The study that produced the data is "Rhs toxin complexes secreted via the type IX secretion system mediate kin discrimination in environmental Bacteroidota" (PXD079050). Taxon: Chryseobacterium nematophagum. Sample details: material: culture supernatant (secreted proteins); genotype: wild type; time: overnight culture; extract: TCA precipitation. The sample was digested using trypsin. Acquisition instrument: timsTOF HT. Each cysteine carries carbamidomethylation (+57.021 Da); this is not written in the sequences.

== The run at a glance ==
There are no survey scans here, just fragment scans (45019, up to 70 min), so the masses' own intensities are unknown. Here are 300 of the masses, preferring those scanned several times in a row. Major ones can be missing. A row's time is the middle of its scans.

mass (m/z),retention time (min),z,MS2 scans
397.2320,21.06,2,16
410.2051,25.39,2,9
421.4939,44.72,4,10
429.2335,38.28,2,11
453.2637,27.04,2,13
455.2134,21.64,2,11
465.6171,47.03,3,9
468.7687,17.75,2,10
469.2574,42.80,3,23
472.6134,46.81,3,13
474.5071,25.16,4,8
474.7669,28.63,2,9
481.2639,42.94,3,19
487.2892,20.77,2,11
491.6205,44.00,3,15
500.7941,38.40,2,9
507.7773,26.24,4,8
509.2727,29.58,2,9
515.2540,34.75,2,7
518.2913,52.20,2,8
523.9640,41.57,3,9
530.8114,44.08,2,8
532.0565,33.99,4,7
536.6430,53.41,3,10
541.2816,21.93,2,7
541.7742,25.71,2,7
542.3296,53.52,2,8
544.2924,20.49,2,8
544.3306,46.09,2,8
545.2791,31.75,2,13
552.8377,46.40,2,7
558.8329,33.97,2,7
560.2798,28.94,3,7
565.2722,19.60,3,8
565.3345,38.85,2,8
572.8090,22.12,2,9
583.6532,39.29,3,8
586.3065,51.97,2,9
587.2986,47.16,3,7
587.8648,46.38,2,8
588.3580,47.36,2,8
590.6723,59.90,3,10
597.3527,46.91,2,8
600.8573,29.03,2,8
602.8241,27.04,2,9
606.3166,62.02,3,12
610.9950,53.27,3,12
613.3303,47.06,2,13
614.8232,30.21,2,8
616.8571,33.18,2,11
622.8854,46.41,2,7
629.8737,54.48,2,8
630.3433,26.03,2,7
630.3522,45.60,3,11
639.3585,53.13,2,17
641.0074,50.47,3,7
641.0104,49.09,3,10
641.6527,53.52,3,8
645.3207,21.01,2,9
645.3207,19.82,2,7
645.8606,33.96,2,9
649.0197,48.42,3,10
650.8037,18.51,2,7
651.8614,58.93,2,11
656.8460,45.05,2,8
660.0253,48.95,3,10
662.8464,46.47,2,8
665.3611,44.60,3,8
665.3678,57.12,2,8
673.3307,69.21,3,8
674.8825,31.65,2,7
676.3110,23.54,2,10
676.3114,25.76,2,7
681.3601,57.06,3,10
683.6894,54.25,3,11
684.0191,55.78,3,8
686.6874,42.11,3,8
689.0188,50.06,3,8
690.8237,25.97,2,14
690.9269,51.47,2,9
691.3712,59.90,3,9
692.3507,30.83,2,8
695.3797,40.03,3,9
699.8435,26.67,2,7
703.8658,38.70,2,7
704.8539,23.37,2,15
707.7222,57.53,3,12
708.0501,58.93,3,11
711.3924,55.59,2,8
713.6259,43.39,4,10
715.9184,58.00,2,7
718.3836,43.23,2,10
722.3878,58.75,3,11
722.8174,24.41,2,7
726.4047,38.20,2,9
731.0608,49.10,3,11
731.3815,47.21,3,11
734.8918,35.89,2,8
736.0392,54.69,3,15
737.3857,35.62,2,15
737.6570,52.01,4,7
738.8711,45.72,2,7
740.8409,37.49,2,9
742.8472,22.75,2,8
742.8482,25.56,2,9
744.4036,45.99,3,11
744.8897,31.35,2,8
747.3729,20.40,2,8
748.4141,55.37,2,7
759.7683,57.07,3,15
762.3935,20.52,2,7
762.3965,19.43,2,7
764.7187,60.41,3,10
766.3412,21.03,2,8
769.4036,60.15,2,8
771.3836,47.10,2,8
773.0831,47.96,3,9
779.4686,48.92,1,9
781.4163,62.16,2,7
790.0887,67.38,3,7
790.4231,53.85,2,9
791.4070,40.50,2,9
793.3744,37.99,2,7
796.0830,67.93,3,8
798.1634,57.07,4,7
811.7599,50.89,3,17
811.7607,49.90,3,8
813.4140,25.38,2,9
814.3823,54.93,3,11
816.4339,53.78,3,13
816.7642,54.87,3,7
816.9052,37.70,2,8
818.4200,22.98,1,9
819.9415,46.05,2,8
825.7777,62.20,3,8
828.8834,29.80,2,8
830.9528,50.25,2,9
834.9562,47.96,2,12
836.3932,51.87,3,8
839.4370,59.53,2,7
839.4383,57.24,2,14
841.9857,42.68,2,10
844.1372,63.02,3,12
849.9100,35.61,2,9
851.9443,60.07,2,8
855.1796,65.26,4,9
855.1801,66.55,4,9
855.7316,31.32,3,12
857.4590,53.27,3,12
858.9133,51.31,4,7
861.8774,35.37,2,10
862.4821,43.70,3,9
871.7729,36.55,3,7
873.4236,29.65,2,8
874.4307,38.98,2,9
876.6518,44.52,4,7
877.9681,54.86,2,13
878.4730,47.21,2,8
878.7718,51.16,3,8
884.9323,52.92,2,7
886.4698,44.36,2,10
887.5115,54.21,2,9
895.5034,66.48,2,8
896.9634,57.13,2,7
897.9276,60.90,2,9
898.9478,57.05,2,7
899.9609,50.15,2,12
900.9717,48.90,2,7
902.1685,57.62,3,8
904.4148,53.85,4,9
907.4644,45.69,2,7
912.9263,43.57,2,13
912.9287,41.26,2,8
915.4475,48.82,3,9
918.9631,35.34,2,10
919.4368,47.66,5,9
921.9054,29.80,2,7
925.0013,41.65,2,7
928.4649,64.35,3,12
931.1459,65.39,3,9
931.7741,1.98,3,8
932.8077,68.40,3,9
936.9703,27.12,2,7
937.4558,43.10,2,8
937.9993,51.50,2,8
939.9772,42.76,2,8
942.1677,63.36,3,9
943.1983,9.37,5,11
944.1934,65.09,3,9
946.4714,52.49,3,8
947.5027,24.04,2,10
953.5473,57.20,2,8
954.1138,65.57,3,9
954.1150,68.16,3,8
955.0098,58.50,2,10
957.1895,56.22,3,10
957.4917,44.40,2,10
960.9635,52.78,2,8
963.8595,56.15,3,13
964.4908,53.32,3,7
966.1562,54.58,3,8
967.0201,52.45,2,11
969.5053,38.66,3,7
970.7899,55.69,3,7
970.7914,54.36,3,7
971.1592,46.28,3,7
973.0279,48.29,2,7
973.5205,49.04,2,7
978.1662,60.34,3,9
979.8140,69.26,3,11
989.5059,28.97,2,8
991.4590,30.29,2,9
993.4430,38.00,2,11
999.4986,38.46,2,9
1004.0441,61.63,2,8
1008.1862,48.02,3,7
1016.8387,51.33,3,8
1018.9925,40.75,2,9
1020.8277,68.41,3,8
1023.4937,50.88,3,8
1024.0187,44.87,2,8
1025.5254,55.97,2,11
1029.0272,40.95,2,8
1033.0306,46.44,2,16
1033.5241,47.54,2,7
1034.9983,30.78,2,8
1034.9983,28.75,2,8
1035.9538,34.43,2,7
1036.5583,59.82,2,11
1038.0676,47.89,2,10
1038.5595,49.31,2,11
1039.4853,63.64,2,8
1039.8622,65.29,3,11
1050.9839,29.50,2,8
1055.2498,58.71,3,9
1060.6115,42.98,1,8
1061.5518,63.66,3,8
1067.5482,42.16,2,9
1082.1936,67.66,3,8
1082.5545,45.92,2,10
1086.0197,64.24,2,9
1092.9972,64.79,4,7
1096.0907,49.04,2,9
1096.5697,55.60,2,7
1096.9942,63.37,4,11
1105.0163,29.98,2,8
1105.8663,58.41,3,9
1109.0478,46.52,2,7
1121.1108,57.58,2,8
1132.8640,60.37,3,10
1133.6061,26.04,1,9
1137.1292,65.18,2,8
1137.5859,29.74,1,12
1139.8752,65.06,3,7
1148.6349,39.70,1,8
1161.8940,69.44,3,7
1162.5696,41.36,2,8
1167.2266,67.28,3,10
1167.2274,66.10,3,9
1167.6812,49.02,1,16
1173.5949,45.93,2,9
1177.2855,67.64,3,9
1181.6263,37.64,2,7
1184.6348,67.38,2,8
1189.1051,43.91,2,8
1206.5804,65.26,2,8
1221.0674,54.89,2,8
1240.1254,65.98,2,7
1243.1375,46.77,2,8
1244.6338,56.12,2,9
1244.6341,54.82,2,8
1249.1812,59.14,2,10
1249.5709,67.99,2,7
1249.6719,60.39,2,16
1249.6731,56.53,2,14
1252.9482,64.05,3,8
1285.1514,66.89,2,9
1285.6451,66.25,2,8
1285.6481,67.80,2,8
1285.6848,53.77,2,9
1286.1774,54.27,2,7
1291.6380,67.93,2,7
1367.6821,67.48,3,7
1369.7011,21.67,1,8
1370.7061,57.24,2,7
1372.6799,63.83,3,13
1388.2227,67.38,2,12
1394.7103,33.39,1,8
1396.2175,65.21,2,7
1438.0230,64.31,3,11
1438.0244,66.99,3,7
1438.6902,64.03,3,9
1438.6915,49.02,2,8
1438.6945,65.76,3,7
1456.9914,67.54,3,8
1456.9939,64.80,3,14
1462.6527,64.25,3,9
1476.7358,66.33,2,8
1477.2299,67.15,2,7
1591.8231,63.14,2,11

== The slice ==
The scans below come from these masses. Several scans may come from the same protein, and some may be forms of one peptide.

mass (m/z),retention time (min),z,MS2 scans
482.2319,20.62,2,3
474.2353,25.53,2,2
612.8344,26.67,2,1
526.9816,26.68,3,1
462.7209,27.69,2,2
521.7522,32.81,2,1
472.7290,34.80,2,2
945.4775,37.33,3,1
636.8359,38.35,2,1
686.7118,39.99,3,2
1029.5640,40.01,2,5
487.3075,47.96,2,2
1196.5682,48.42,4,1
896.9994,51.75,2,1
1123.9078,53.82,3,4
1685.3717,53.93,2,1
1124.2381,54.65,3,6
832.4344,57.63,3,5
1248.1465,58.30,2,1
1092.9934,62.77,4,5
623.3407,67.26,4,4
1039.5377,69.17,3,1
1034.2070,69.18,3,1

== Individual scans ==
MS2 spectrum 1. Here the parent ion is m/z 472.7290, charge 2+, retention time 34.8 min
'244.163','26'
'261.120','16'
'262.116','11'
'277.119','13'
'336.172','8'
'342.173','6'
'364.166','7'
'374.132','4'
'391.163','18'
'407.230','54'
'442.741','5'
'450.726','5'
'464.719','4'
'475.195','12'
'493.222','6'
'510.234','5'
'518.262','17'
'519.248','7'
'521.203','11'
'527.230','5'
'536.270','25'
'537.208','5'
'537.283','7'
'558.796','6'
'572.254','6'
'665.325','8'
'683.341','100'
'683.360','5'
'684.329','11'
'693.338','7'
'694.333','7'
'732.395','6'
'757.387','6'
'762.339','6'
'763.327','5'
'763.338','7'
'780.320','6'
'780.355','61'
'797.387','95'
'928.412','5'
Assignments: 683.341 (y5); 797.387 (y6); 780.355 (y6-NH3); 407.230 (y3); 244.163 (y2); 536.270 (y4); 391.163 (int(NFE)); 518.262 (y4-H2O); 277.119 (int(FE)); 521.203 (b4-NH3); 262.116 (b2); 665.325 (y5-H2O); 519.248 (y4-NH3); 780.320 (b6-H2O); 342.173 (y5^2)
ID: FNFEYPK
Posterior probability: 0.99
Runners-up: none found

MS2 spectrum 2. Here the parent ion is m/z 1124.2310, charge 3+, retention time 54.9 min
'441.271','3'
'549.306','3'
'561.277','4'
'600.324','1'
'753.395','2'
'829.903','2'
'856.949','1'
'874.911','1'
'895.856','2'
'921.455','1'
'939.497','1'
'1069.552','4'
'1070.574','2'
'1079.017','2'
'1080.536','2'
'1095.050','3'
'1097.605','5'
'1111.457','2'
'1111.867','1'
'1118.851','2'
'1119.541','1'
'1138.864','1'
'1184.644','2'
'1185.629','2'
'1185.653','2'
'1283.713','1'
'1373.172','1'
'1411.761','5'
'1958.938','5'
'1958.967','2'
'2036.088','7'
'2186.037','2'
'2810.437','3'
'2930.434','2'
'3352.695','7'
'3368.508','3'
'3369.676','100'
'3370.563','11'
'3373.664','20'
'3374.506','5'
Assignments: 1097.605 (y10); 1411.761 (y13); 561.277 (y5); 1069.552 (y20^2); 441.271 (b4); 2810.437 (b27); 549.306 (y10^2); 1185.653 (y11+i); 2930.434 (y28); 1184.644 (y11); 1283.713 (y12); 856.949 (y16^2)
ID: DVLISTGSNSCVTPNISN(+0.98)VQVSPNLLVSNANR
Posterior probability: 0.60
Runners-up: DVLISTGSNSCVTPNISNVQVSPNLLVSNANR at M+1 - 0.10; DVLISTGSN(+0.98)SCVTPNISNVQVSPNLLVSNANR - 0.05; DVLISTGSNSCVTPNISNVQ(+0.98)VSPNLLVSNANR - 0.05

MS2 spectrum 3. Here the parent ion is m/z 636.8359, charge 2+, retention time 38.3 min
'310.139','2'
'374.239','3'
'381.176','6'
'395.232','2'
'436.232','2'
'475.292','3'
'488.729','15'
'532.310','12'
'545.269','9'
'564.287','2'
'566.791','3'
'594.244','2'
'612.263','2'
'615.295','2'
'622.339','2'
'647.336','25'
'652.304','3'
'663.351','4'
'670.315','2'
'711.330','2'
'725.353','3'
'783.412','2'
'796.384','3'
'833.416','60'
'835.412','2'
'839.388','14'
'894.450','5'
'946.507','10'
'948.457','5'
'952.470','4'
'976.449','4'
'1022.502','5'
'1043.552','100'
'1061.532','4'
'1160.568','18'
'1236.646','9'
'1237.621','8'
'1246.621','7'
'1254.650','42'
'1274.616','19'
Assignments: 1043.552 (y10); 833.416 (y8); 647.336 (y7); 532.310 (y6); 946.507 (y9); 374.239 (y4); 475.292 (y5); 564.287 (y11-NH3^2); 310.139 (b3-NH3)
ID: QTPIWDGTLGGK
Posterior probability: 0.99
Runners-up: none found

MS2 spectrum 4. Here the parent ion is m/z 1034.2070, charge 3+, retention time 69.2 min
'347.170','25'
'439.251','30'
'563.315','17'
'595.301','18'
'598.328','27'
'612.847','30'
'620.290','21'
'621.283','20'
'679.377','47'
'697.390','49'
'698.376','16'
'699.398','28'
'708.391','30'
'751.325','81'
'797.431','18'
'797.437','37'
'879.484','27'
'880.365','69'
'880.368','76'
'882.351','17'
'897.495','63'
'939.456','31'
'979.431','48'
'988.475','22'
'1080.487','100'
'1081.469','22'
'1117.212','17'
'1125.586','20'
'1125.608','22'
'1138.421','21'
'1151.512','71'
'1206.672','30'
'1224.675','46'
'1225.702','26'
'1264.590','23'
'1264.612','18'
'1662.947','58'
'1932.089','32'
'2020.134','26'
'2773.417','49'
Assignments: 1080.487 (y9); 751.325 (y6); 1151.512 (y10); 880.365 (y7); 897.495 (b9); 1662.947 (b16); 697.390 (b7); 979.431 (y8); 679.377 (b7-H2O); 1224.675 (b12); 1932.089 (b19-H2O); 1206.672 (b12-H2O); 879.484 (b9-H2O); 598.328 (b6); 347.170 (y3); 1125.608 (b11); 620.290 (y5); 1264.612 (y11)
ID: SLQPATVTVEVVPEIVSSLATVEMCIGDR
Posterior probability: 0.99
Runners-up: none found

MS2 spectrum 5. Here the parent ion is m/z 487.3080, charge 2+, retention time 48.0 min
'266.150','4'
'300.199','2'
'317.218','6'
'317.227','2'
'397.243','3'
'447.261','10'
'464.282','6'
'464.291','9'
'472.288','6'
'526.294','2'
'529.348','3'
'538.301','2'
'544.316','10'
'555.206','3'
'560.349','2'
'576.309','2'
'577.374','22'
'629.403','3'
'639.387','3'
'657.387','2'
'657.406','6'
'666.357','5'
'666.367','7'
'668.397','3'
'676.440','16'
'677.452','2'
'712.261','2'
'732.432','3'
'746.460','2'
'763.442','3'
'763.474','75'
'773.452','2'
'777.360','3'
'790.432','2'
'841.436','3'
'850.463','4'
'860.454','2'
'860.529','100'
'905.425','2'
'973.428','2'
Assignments: no ion series assigned
ID: no reliable match

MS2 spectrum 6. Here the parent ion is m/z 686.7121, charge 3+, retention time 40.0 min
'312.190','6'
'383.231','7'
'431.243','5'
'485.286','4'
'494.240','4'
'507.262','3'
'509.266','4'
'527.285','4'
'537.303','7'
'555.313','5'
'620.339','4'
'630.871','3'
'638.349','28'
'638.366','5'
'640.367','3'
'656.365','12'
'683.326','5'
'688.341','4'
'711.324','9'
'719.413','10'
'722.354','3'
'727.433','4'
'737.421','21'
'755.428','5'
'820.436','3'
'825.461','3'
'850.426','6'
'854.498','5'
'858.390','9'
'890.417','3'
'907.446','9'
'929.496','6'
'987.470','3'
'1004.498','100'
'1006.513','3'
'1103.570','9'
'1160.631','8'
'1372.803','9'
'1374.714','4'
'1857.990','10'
Assignments: 1004.498 (y8); 737.421 (b8-H2O); 1857.990 (y17); 1103.570 (y9); 907.446 (y7); 711.324 (int(PGQQYH)); 383.231 (int(PLTA)); 850.426 (y6); 929.496 (y17^2); 431.243 (y3); 555.313 (int(PLTATA)); 755.428 (b8); 1374.714 (y12); 494.240 (y8-NH3^2); 727.433 (a8); 890.417 (y7-NH3); 987.470 (y8-NH3); 722.354 (y5)
ID: TVPLTATATVVPGQQYHFK
Posterior probability: 0.99
Runners-up: none found

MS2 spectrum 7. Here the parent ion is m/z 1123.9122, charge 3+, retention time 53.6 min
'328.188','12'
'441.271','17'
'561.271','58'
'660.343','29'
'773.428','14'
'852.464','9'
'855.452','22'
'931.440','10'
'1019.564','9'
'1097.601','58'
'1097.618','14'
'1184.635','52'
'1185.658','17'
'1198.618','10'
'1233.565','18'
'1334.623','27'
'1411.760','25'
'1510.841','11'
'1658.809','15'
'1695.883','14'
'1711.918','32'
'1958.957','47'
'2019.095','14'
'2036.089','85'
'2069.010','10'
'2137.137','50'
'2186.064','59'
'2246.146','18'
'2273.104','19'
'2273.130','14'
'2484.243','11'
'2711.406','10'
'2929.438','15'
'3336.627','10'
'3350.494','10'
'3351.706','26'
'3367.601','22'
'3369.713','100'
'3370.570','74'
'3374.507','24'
Assignments: 3369.713 (prec); 2036.089 (y19); 2186.064 (b21); 1097.601 (y10); 561.271 (y5); 1184.635 (y11); 2137.137 (y20); 1958.957 (b19); 1711.918 (y16); 660.343 (y6); 1334.623 (b13); 1411.760 (y13); 2273.104 (b22); 1233.565 (b12); 441.271 (b4); 1658.809 (b16); 2929.438 (y28); 773.428 (y7); 328.188 (b3); 1510.841 (y14); 2484.243 (b24); 1198.618 (y22^2); 2069.010 (b20-H2O)
ID: DVLISTGSNSCVTPNISNVQVSPNLLVSNANR
Posterior probability: 0.90
Runners-up: none found

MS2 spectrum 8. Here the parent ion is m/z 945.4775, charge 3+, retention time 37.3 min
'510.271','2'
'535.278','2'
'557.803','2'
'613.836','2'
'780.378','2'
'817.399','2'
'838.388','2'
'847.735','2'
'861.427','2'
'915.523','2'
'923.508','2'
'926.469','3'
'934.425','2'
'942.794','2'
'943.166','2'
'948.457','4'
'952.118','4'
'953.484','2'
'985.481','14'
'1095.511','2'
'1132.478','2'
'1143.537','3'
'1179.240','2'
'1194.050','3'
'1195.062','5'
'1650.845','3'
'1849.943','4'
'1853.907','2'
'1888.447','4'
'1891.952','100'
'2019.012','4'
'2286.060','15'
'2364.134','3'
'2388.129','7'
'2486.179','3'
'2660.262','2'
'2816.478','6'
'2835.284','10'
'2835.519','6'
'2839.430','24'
Assignments: 985.481 (y8); 1849.943 (b17); 2019.012 (y17); 2364.134 (y20); 1650.845 (y14); 613.836 (y10^2); 817.399 (y14-NH3^2); 535.278 (b10^2); 2660.262 (b24); 861.427 (b16^2)
ID: VASNVMVDRPDGGFYLKPEIGYHNR
Posterior probability: 0.90
Runners-up: none found

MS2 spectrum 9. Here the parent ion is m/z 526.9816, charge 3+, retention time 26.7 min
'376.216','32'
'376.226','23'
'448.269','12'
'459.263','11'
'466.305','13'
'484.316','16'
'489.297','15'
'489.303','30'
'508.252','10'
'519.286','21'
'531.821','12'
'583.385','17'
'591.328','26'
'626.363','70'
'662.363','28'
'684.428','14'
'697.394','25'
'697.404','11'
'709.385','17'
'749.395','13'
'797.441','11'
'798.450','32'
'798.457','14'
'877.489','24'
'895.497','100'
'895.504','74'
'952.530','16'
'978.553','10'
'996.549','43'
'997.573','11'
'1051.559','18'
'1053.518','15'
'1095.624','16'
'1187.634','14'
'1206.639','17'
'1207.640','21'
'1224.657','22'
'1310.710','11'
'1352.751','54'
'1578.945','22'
Assignments: 895.497 (y9); 626.363 (y6); 1352.751 (y13); 996.549 (y10); 376.216 (y4); 798.450 (y8); 489.303 (y5); 591.328 (int(PTAHIA)); 877.489 (y9-H2O); 1224.657 (y12); 1207.640 (y12-NH3); 1206.639 (y12-H2O); 583.385 (b5); 1095.624 (y11); 484.316 (b4); 684.428 (b6); 466.305 (b4-H2O); 697.404 (y7); 978.553 (y10-H2O)
ID: LLKEVTPTAHIAASK
Posterior probability: 0.99
Runners-up: none found

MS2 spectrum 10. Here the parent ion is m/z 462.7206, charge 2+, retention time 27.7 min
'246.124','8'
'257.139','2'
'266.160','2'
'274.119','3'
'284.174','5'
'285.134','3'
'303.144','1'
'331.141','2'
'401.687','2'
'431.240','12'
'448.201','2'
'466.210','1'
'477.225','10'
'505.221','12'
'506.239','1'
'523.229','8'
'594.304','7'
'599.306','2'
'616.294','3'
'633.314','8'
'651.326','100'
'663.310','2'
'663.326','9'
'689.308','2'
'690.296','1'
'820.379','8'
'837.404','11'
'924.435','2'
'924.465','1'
Assignments: 651.326 (y5); 505.221 (int(GYFH)); 431.240 (y3); 837.404 (y6); 820.379 (y6-NH3); 246.124 (a2); 594.304 (y4); 284.174 (y2); 285.134 (int(FH)); 274.119 (b2); 257.139 (int(FH-CO)); 266.160 (y2-H2O); 924.435 (prec); 448.201 (int(YFH)); 331.141 (b3); 303.144 (a3)
ID: SWGYFHK
Posterior probability: 0.99
Runners-up: none found

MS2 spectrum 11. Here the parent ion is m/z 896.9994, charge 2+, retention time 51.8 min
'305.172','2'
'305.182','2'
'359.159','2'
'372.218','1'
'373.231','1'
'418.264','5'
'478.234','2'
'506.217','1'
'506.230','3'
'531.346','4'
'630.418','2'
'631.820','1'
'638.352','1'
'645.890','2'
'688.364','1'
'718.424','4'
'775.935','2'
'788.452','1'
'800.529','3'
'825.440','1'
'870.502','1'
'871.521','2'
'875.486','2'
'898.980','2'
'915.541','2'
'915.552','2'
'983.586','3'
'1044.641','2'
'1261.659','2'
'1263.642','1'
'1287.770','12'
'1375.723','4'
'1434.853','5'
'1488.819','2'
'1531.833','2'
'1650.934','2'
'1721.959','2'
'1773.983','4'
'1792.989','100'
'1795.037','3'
Assignments: 1792.989 (prec); 1287.770 (y12); 418.264 (y4); 1434.853 (y13); 531.346 (y5); 1375.723 (b13); 506.230 (b5); 800.529 (y8); 1721.959 (y16); 305.182 (y3); 359.159 (b4); 1650.934 (y15); 1488.819 (b14); 1531.833 (y14-H2O); 915.552 (y9); 630.418 (y6); 688.364 (b13^2); 631.820 (b12^2)
ID: AATN(+0.98)FPFKDGIVLITGK
Posterior probability: 0.95
Runners-up: none found

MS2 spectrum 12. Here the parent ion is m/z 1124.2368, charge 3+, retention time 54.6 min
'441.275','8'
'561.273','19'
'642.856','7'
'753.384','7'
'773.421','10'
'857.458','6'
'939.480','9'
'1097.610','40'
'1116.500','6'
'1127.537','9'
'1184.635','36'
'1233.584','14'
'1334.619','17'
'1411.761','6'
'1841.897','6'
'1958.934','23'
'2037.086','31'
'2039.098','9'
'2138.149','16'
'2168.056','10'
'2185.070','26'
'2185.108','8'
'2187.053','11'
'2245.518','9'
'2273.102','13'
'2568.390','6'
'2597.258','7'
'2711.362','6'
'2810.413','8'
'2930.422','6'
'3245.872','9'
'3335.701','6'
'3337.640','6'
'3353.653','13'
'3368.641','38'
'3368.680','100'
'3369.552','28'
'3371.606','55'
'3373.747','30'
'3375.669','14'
Assignments: 1097.610 (y10); 1184.635 (y11); 2037.086 (y19); 561.273 (y5); 1334.619 (b13); 2138.149 (y20); 1233.584 (b12); 2187.053 (b21); 773.421 (y7); 441.275 (b4); 2810.413 (b27); 1411.761 (y13); 1116.500 (b11-H2O); 2711.362 (b26); 2930.422 (y28)
ID: DVLISTGSNSCVTPN(+0.98)ISNVQVSPNLLVSNANR
Posterior probability: 0.45
Runners-up: DVLISTGSNSCVTPNISN(+0.98)VQVSPNLLVSNANR - 0.35
These differ only in where the modification sits.

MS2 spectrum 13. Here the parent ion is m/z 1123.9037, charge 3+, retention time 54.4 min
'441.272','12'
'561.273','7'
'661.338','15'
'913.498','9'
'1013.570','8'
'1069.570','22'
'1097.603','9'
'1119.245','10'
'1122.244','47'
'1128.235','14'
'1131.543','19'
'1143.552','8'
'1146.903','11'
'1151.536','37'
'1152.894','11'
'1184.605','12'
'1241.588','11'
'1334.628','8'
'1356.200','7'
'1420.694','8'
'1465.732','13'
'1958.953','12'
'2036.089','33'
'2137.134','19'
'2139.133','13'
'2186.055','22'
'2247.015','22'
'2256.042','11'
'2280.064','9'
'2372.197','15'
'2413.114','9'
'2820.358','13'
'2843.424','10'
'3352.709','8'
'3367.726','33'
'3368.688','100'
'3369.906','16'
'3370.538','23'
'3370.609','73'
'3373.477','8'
The same precursor as scan 7. Shared peaks include scan 7's b4, b13, b19, b21, y5, y10, y19 and y20.
Assignments: 2036.089 (y19); 2186.055 (b21); 2137.134 (y20); 441.272 (b4); 1958.953 (b19); 1097.603 (y10); 1334.628 (b13); 561.273 (y5)
ID: DVLISTGSNSCVTPNISNVQVSPNLLVSNANR
Posterior probability: 0.60
Runners-up: none found

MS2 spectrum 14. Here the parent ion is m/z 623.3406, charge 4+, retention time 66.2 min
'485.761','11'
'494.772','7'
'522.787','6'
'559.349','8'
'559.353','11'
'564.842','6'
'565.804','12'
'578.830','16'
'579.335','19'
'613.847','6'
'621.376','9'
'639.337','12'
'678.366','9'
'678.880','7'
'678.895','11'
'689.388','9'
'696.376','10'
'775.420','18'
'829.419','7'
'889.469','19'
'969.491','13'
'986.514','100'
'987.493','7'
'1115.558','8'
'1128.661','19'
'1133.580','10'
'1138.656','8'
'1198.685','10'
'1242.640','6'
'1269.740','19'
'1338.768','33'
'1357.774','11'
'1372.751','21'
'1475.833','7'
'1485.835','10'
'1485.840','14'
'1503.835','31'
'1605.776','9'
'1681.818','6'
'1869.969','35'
Assignments: no ion series assigned
ID: unknown
Several fragments fit a peptide of similar m/z: KLAASEKSEVIISFPNSEGILEK (4+, m/z 623.09): 559.349 (y5); 775.420 (y7); 986.514 (y9); 1133.580 (y10); 1269.740 (b12); 1503.835 (b14)

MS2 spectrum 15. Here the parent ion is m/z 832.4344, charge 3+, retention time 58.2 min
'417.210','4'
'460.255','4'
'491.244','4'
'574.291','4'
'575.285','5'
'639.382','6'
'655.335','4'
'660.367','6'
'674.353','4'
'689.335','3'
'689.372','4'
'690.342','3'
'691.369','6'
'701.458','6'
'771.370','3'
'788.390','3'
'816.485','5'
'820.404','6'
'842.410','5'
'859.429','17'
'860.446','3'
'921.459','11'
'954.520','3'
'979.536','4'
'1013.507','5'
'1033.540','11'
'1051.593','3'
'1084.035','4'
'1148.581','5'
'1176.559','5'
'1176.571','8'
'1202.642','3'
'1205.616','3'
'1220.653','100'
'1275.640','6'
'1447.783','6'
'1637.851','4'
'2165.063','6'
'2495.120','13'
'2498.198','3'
Assignments: 1220.653 (y11); 859.429 (b9); 1176.571 (b12); 660.367 (y12^2); 701.458 (y6); 1275.640 (b13); 816.485 (y7); 842.410 (b9-NH3); 1148.581 (a12); 1013.507 (b11); 575.285 (b6); 460.255 (b5); 674.353 (b7); 788.390 (b8); 1202.642 (y11-H2O); 771.370 (b8-NH3)
ID: AGAFIDVNAPGYVPSGYDITQLVK
Posterior probability: 0.99
Runners-up: none found

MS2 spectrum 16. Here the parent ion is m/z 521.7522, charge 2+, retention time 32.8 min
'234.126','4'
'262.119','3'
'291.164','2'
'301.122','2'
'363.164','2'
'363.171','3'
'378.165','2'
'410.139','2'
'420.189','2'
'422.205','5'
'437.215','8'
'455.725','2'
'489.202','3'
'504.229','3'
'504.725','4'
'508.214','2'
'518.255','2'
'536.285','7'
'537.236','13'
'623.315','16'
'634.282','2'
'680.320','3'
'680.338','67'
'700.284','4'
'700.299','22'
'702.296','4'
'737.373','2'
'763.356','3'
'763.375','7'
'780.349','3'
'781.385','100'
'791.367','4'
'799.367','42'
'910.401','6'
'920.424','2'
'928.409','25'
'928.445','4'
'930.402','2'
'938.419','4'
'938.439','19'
Assignments: 781.385 (y7); 680.338 (y6); 623.315 (y5); 437.215 (y3); 536.285 (y4); 763.375 (y7-H2O); 928.445 (y8); 234.126 (a2); 262.119 (b2); 363.164 (b3); 420.189 (b4); 455.725 (y8-H2O^2)
ID: NFTGSVFDR
Posterior probability: 0.99
Runners-up: none found

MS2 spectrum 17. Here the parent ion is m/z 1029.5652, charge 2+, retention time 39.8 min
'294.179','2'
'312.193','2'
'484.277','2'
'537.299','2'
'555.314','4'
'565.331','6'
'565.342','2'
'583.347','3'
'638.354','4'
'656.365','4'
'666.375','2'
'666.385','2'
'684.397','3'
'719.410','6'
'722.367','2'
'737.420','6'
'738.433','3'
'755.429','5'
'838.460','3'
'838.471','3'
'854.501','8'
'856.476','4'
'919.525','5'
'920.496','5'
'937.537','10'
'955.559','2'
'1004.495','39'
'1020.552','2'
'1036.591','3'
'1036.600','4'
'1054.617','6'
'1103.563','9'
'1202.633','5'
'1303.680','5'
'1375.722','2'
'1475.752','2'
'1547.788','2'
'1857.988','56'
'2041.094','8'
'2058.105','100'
The same neutral mass as scan 6, at another charge and at about the same time. Recurring here: that scan's b8, y5, y8, y9 and y17.
Assignments: 2058.105 (prec); 1857.988 (y17); 1004.495 (y8); 937.537 (b10-H2O); 1103.563 (y9); 737.420 (b8-H2O); 565.331 (b6-H2O); 1054.617 (b11); 1303.680 (y11); 755.429 (b8); 920.496 (y17-H2O^2); 1202.633 (y10); 1036.600 (b11-H2O); 856.476 (b9); 555.314 (int(PLTATA)); 684.397 (b7); 838.471 (b9-H2O); 583.347 (b6); 722.367 (y5); 1020.552 (prec-H2O^2); 666.385 (b7-H2O); 1475.752 (y13); 955.559 (b10); 484.277 (int(PLTAT)); 312.193 (int(PLT)); 294.179 (y2)
ID: TVPLTATATVVPGQQYHFK
Posterior probability: 0.99
Runners-up: none found

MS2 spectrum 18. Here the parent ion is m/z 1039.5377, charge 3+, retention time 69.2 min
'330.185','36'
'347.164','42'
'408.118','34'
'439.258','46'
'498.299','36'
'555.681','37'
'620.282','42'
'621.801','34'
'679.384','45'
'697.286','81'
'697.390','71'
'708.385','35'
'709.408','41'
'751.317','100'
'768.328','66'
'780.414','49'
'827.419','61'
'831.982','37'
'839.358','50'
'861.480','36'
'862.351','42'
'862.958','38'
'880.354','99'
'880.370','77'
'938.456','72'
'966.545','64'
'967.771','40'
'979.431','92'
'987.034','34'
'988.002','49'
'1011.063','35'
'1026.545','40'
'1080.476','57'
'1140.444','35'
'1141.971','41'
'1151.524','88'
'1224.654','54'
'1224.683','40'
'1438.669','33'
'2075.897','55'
Relative to scan 4, this peptide measures about 15.99 Da heavier. Recurring here: scan 4's b12, y3, y5, y6, y7, y8, y9 and y10.
Assignments: 751.317 (y6); 979.431 (y8); 1151.524 (y10); 880.370 (y7); 938.456 (y17-NH3^2); 697.390 (b7); 1080.476 (y9); 780.414 (b8-H2O); 679.384 (b7-H2O); 620.282 (y5); 347.164 (y3); 862.351 (y7-H2O); 1224.683 (b12); 1026.545 (b10); 1438.669 (y13)
ID: SLQPATVTVEVVP(+15.99)EIVSSLATVEMCIGDR
Posterior probability: 0.90
Runners-up: none found

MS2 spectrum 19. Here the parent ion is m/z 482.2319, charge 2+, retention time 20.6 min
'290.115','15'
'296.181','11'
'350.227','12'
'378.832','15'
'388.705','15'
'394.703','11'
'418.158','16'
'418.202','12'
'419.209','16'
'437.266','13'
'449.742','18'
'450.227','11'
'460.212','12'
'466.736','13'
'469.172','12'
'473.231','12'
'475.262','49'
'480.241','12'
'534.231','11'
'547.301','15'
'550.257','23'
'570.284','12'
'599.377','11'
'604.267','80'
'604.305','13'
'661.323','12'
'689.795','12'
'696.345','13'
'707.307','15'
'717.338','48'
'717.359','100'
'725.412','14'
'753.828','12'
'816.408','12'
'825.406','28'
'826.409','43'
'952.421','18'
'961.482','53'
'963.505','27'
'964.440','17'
Assignments: 717.359 (y7); 604.267 (y6); 473.231 (prec-H2O^2); 418.202 (y4); 816.408 (y8)
ID: M(+15.99)VLADAGDR
Posterior probability: 0.99
Runners-up: none found

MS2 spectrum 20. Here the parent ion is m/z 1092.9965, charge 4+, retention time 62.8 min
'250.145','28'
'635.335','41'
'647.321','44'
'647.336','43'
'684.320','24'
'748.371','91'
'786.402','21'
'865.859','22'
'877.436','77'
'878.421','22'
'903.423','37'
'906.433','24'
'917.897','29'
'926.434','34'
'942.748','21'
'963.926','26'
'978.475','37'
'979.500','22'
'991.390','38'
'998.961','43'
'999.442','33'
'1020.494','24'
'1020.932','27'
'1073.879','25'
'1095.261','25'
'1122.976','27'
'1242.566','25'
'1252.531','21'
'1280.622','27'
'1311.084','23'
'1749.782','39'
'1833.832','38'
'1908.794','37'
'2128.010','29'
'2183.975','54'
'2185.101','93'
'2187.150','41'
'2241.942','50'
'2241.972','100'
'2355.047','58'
Assignments: no ion series assigned
ID: unidentified

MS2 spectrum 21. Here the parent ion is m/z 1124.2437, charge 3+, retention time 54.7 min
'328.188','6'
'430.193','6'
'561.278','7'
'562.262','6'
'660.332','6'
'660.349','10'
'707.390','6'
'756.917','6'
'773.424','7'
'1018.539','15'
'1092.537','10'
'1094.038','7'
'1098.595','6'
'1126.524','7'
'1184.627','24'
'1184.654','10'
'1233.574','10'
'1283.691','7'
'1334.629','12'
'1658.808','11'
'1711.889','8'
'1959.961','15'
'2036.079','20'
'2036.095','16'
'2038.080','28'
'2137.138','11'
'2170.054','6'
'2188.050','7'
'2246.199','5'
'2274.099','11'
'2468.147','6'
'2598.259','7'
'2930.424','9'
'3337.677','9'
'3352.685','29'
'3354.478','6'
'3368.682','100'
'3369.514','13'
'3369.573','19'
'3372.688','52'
Assignments: 1184.627 (y11); 2036.095 (y19); 1018.539 (y19^2); 1334.629 (b13); 2137.138 (y20); 1658.808 (b16); 1233.574 (b12); 660.349 (y6); 1711.889 (y16); 1283.691 (y12); 561.278 (y5); 773.424 (y7); 328.188 (b3)
ID: DVLISTGSNSCVTPNISNVQVSPNLLVSNANR at M+1
Posterior probability: 0.90
Runners-up: none found

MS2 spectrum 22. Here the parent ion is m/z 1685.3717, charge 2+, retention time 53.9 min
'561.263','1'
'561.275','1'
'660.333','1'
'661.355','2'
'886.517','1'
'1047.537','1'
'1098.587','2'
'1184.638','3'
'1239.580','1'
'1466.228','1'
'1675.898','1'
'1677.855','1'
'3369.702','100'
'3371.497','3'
Same neutral mass as scan 7, in a different charge state and at about the same time. Shared peaks include that scan's y5, y6 and y11.
Assignments: 3369.702 (prec); 1184.638 (y11); 561.275 (y5); 886.517 (y8); 660.333 (y6)
ID: DVLISTGSNSCVTPNISNVQVSPNLLVSNANR
Posterior probability: 0.60
Runners-up: none found

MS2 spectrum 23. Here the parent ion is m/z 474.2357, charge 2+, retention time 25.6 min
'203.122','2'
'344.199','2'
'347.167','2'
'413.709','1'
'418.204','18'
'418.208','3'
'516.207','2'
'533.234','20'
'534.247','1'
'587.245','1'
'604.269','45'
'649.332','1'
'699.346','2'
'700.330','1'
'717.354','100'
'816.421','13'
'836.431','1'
Against scan 19, the neutral mass is about 15.99 Da lighter. Recurring here: that scan's y4, y6, y7 and y8.
Assignments: 717.354 (y7); 604.269 (y6); 533.234 (y5); 418.204 (y4); 816.421 (y8); 516.207 (y5-NH3); 347.167 (y3); 699.346 (y7-H2O); 203.122 (a2); 344.199 (b3); 700.330 (y7-NH3); 587.245 (y6-NH3)
ID: MVLADAGDR
Posterior probability: 0.99
Runners-up: none found

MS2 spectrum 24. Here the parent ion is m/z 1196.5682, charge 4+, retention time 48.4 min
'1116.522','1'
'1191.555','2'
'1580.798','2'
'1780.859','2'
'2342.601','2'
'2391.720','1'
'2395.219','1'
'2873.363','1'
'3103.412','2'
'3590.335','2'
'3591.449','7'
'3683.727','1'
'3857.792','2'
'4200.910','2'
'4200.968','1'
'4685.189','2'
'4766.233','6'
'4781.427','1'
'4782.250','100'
Assignments: no ion series assigned
ID: none found

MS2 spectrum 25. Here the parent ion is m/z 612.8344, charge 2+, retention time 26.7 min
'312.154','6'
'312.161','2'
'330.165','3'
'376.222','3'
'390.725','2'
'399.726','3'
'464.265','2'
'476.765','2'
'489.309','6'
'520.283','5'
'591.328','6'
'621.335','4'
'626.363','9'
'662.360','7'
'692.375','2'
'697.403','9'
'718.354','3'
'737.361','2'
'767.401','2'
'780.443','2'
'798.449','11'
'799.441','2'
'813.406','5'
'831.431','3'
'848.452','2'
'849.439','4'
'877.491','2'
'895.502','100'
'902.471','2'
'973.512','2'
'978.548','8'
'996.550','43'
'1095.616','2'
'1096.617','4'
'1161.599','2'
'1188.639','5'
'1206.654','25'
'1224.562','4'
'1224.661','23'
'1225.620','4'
Relative to scan 9, this peptide measures about 354.27 Da lighter. Recurring here: scan 9's y4, y5, y6, y7, y8, y9, y10 and y11. Shifted by that mass: scan 9's b6 to 330.165 (b3 here).
Assignments: 895.502 (y9); 996.550 (y10); 1224.661 (prec); 798.449 (y8); 626.363 (y6); 697.403 (y7); 978.548 (y10-H2O); 591.328 (int(PTAHIA)); 489.309 (y5); 312.154 (b3-H2O); 849.439 (b8); 831.431 (b8-H2O); 376.222 (y4); 399.726 (y8^2); 718.354 (b7-H2O); 330.165 (b3); 973.512 (b10-H2O); 780.443 (y8-H2O); 390.725 (y8-H2O^2); 902.471 (b9-H2O); 877.491 (y9-H2O); 1095.616 (y11)
ID: EVTPTAHIAASK
Posterior probability: 0.99
Runners-up: none found

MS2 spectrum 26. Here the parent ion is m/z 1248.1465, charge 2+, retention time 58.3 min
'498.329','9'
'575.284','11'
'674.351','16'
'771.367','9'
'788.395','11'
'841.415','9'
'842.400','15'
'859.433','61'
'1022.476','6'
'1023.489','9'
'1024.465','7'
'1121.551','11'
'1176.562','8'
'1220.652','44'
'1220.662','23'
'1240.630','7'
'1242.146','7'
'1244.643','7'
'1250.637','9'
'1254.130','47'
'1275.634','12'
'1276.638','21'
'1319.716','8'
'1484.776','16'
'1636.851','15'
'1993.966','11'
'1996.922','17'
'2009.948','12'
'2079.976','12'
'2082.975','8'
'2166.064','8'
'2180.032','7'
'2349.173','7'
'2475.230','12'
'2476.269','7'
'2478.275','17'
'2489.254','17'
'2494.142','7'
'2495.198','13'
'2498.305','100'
The same neutral mass as scan 15, in a different charge state and at about the same time. Shared peaks include scan 15's b6, b7, b8, b9, b12, b13 and y11.
Assignments: 859.433 (b9); 1220.652 (y11); 674.351 (b7); 1636.851 (y15); 842.400 (b9-NH3); 1275.634 (b13); 575.284 (b6); 788.395 (b8); 771.367 (b8-NH3); 841.415 (b9-H2O); 1319.716 (y12); 1176.562 (b12); 2349.173 (b23)
ID: AGAFIDVNAPGYVPSGYDITQLVK
Posterior probability: 0.90
Runners-up: none found

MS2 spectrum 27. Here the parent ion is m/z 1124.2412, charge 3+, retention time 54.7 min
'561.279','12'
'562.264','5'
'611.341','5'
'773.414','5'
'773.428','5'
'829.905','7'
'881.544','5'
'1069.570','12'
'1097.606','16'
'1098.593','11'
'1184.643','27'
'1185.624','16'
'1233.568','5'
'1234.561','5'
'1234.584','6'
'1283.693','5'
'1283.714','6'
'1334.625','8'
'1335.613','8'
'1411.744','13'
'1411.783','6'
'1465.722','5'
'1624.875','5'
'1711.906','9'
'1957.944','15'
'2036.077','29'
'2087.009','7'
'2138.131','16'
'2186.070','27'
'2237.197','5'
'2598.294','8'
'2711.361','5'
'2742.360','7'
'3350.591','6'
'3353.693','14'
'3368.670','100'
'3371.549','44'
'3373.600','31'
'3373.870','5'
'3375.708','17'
Relative to scan 7, this peptide measures about 0.99 Da heavier. Recurring here: that scan's b12, b13, y5, y7, y10, y11, y13 and y16. Shifted by that mass: scan 7's y20 to 2138.131.
Assignments: 1184.643 (y11); 2138.131 (y20); 1097.606 (y10); 1069.570 (y20^2); 561.279 (y5); 1711.906 (y16); 2598.294 (b25); 1334.625 (b13); 2742.360 (y26); 1411.783 (y13); 1283.714 (y12); 1624.875 (y15); 2711.361 (b26); 1465.722 (y28^2); 773.414 (b8); 2237.197 (y21); 1234.561 (b12+i); 611.341 (b6-H2O); 773.428 (y7); 1233.568 (b12)
ID: DVLISTGSNSCVTPN(+0.98)ISNVQVSPNLLVSNANR
Posterior probability: 0.65
Runners-up: DVLISTGSN(+0.98)SCVTPNISNVQVSPNLLVSNANR - 0.10
These differ only in where the modification sits.

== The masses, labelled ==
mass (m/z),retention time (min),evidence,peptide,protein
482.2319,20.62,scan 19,M(+15.99)VLADAGDR,Gliding motility-associated C-terminal domain-containing protein (A0A3M7L9A1)
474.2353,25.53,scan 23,MVLADAGDR,Gliding motility-associated C-terminal domain-containing protein (A0A3M7L9A1)
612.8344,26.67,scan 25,EVTPTAHIAASK,Gliding motility-associated C-terminal domain-containing protein (A0A3M7L9A1)
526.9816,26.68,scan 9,LLKEVTPTAHIAASK,Gliding motility-associated C-terminal domain-containing protein (A0A3M7L9A1)
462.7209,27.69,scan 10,SWGYFHK,Gliding motility-associated C-terminal domain-containing protein (A0A3M7L9A1)
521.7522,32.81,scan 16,NFTGSVFDR,Gliding motility-associated C-terminal domain-containing protein (A0A3M7L9A1)
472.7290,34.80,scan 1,FNFEYPK,Gliding motility-associated C-terminal domain-containing protein (A0A3M7L9A1)
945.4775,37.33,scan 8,VASNVMVDRPDGGFYLKPEIGYHNR,Outer membrane protein beta-barrel domain-containing protein (A0A3M7L7H7)
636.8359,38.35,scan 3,QTPIWDGTLGGK,Gliding motility-associated C-terminal domain-containing protein (A0A3M7L9A1)
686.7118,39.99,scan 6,TVPLTATATVVPGQQYHFK,Gliding motility-associated C-terminal domain-containing protein (A0A3M7L9A1)
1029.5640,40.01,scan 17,TVPLTATATVVPGQQYHFK,Gliding motility-associated C-terminal domain-containing protein (A0A3M7L9A1)
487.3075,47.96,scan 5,unlabelled,-
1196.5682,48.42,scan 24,unlabelled,-
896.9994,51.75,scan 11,AATN(+0.98)FPFKDGIVLITGK,Gliding motility-associated C-terminal domain-containing protein (A0A3M7L9A1)
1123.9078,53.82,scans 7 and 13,DVLISTGSNSCVTPNISNVQVSPNLLVSNANR,Gliding motility-associated C-terminal domain-containing protein (A0A3M7L9A1)
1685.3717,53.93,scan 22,DVLISTGSNSCVTPNISNVQVSPNLLVSNANR (uncertain),"Gliding motility-associated C-terminal domain-containing protein (A0A3M7L9A1), if the peptide is right"
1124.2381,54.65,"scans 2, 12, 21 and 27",DVLISTGSNSCVTPNISNVQVSPNLLVSNANR at M+1,Gliding motility-associated C-terminal domain-containing protein (A0A3M7L9A1)
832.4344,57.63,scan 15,AGAFIDVNAPGYVPSGYDITQLVK,Gliding motility-associated C-terminal domain-containing protein (A0A3M7L9A1)
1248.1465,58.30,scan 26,AGAFIDVNAPGYVPSGYDITQLVK,Gliding motility-associated C-terminal domain-containing protein (A0A3M7L9A1)
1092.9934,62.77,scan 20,unlabelled,-
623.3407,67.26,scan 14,unlabelled,-
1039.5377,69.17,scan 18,SLQPATVTVEVVP(+15.99)EIVSSLATVEMCIGDR,Gliding motility-associated C-terminal domain-containing protein (A0A3M7L9A1)
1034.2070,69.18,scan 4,SLQPATVTVEVVPEIVSSLATVEMCIGDR,Gliding motility-associated C-terminal domain-containing protein (A0A3M7L9A1)

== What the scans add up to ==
- Scans 1, 3, 4, 6, 7, 9, 10, 11, 15, 16, 17, 18, 19, 21, 23, 25 and 26: 12 peptides of Gliding motility-associated C-terminal domain-containing protein (D1632_13400, A0A3M7L9A1). These scans cover residues 39-118, 262-289, 475-489, 542-570, 725-733, 744-755 and 766-772 of its 789 residues. Scans 2, 12, 13, 22 and 27 may belong here too.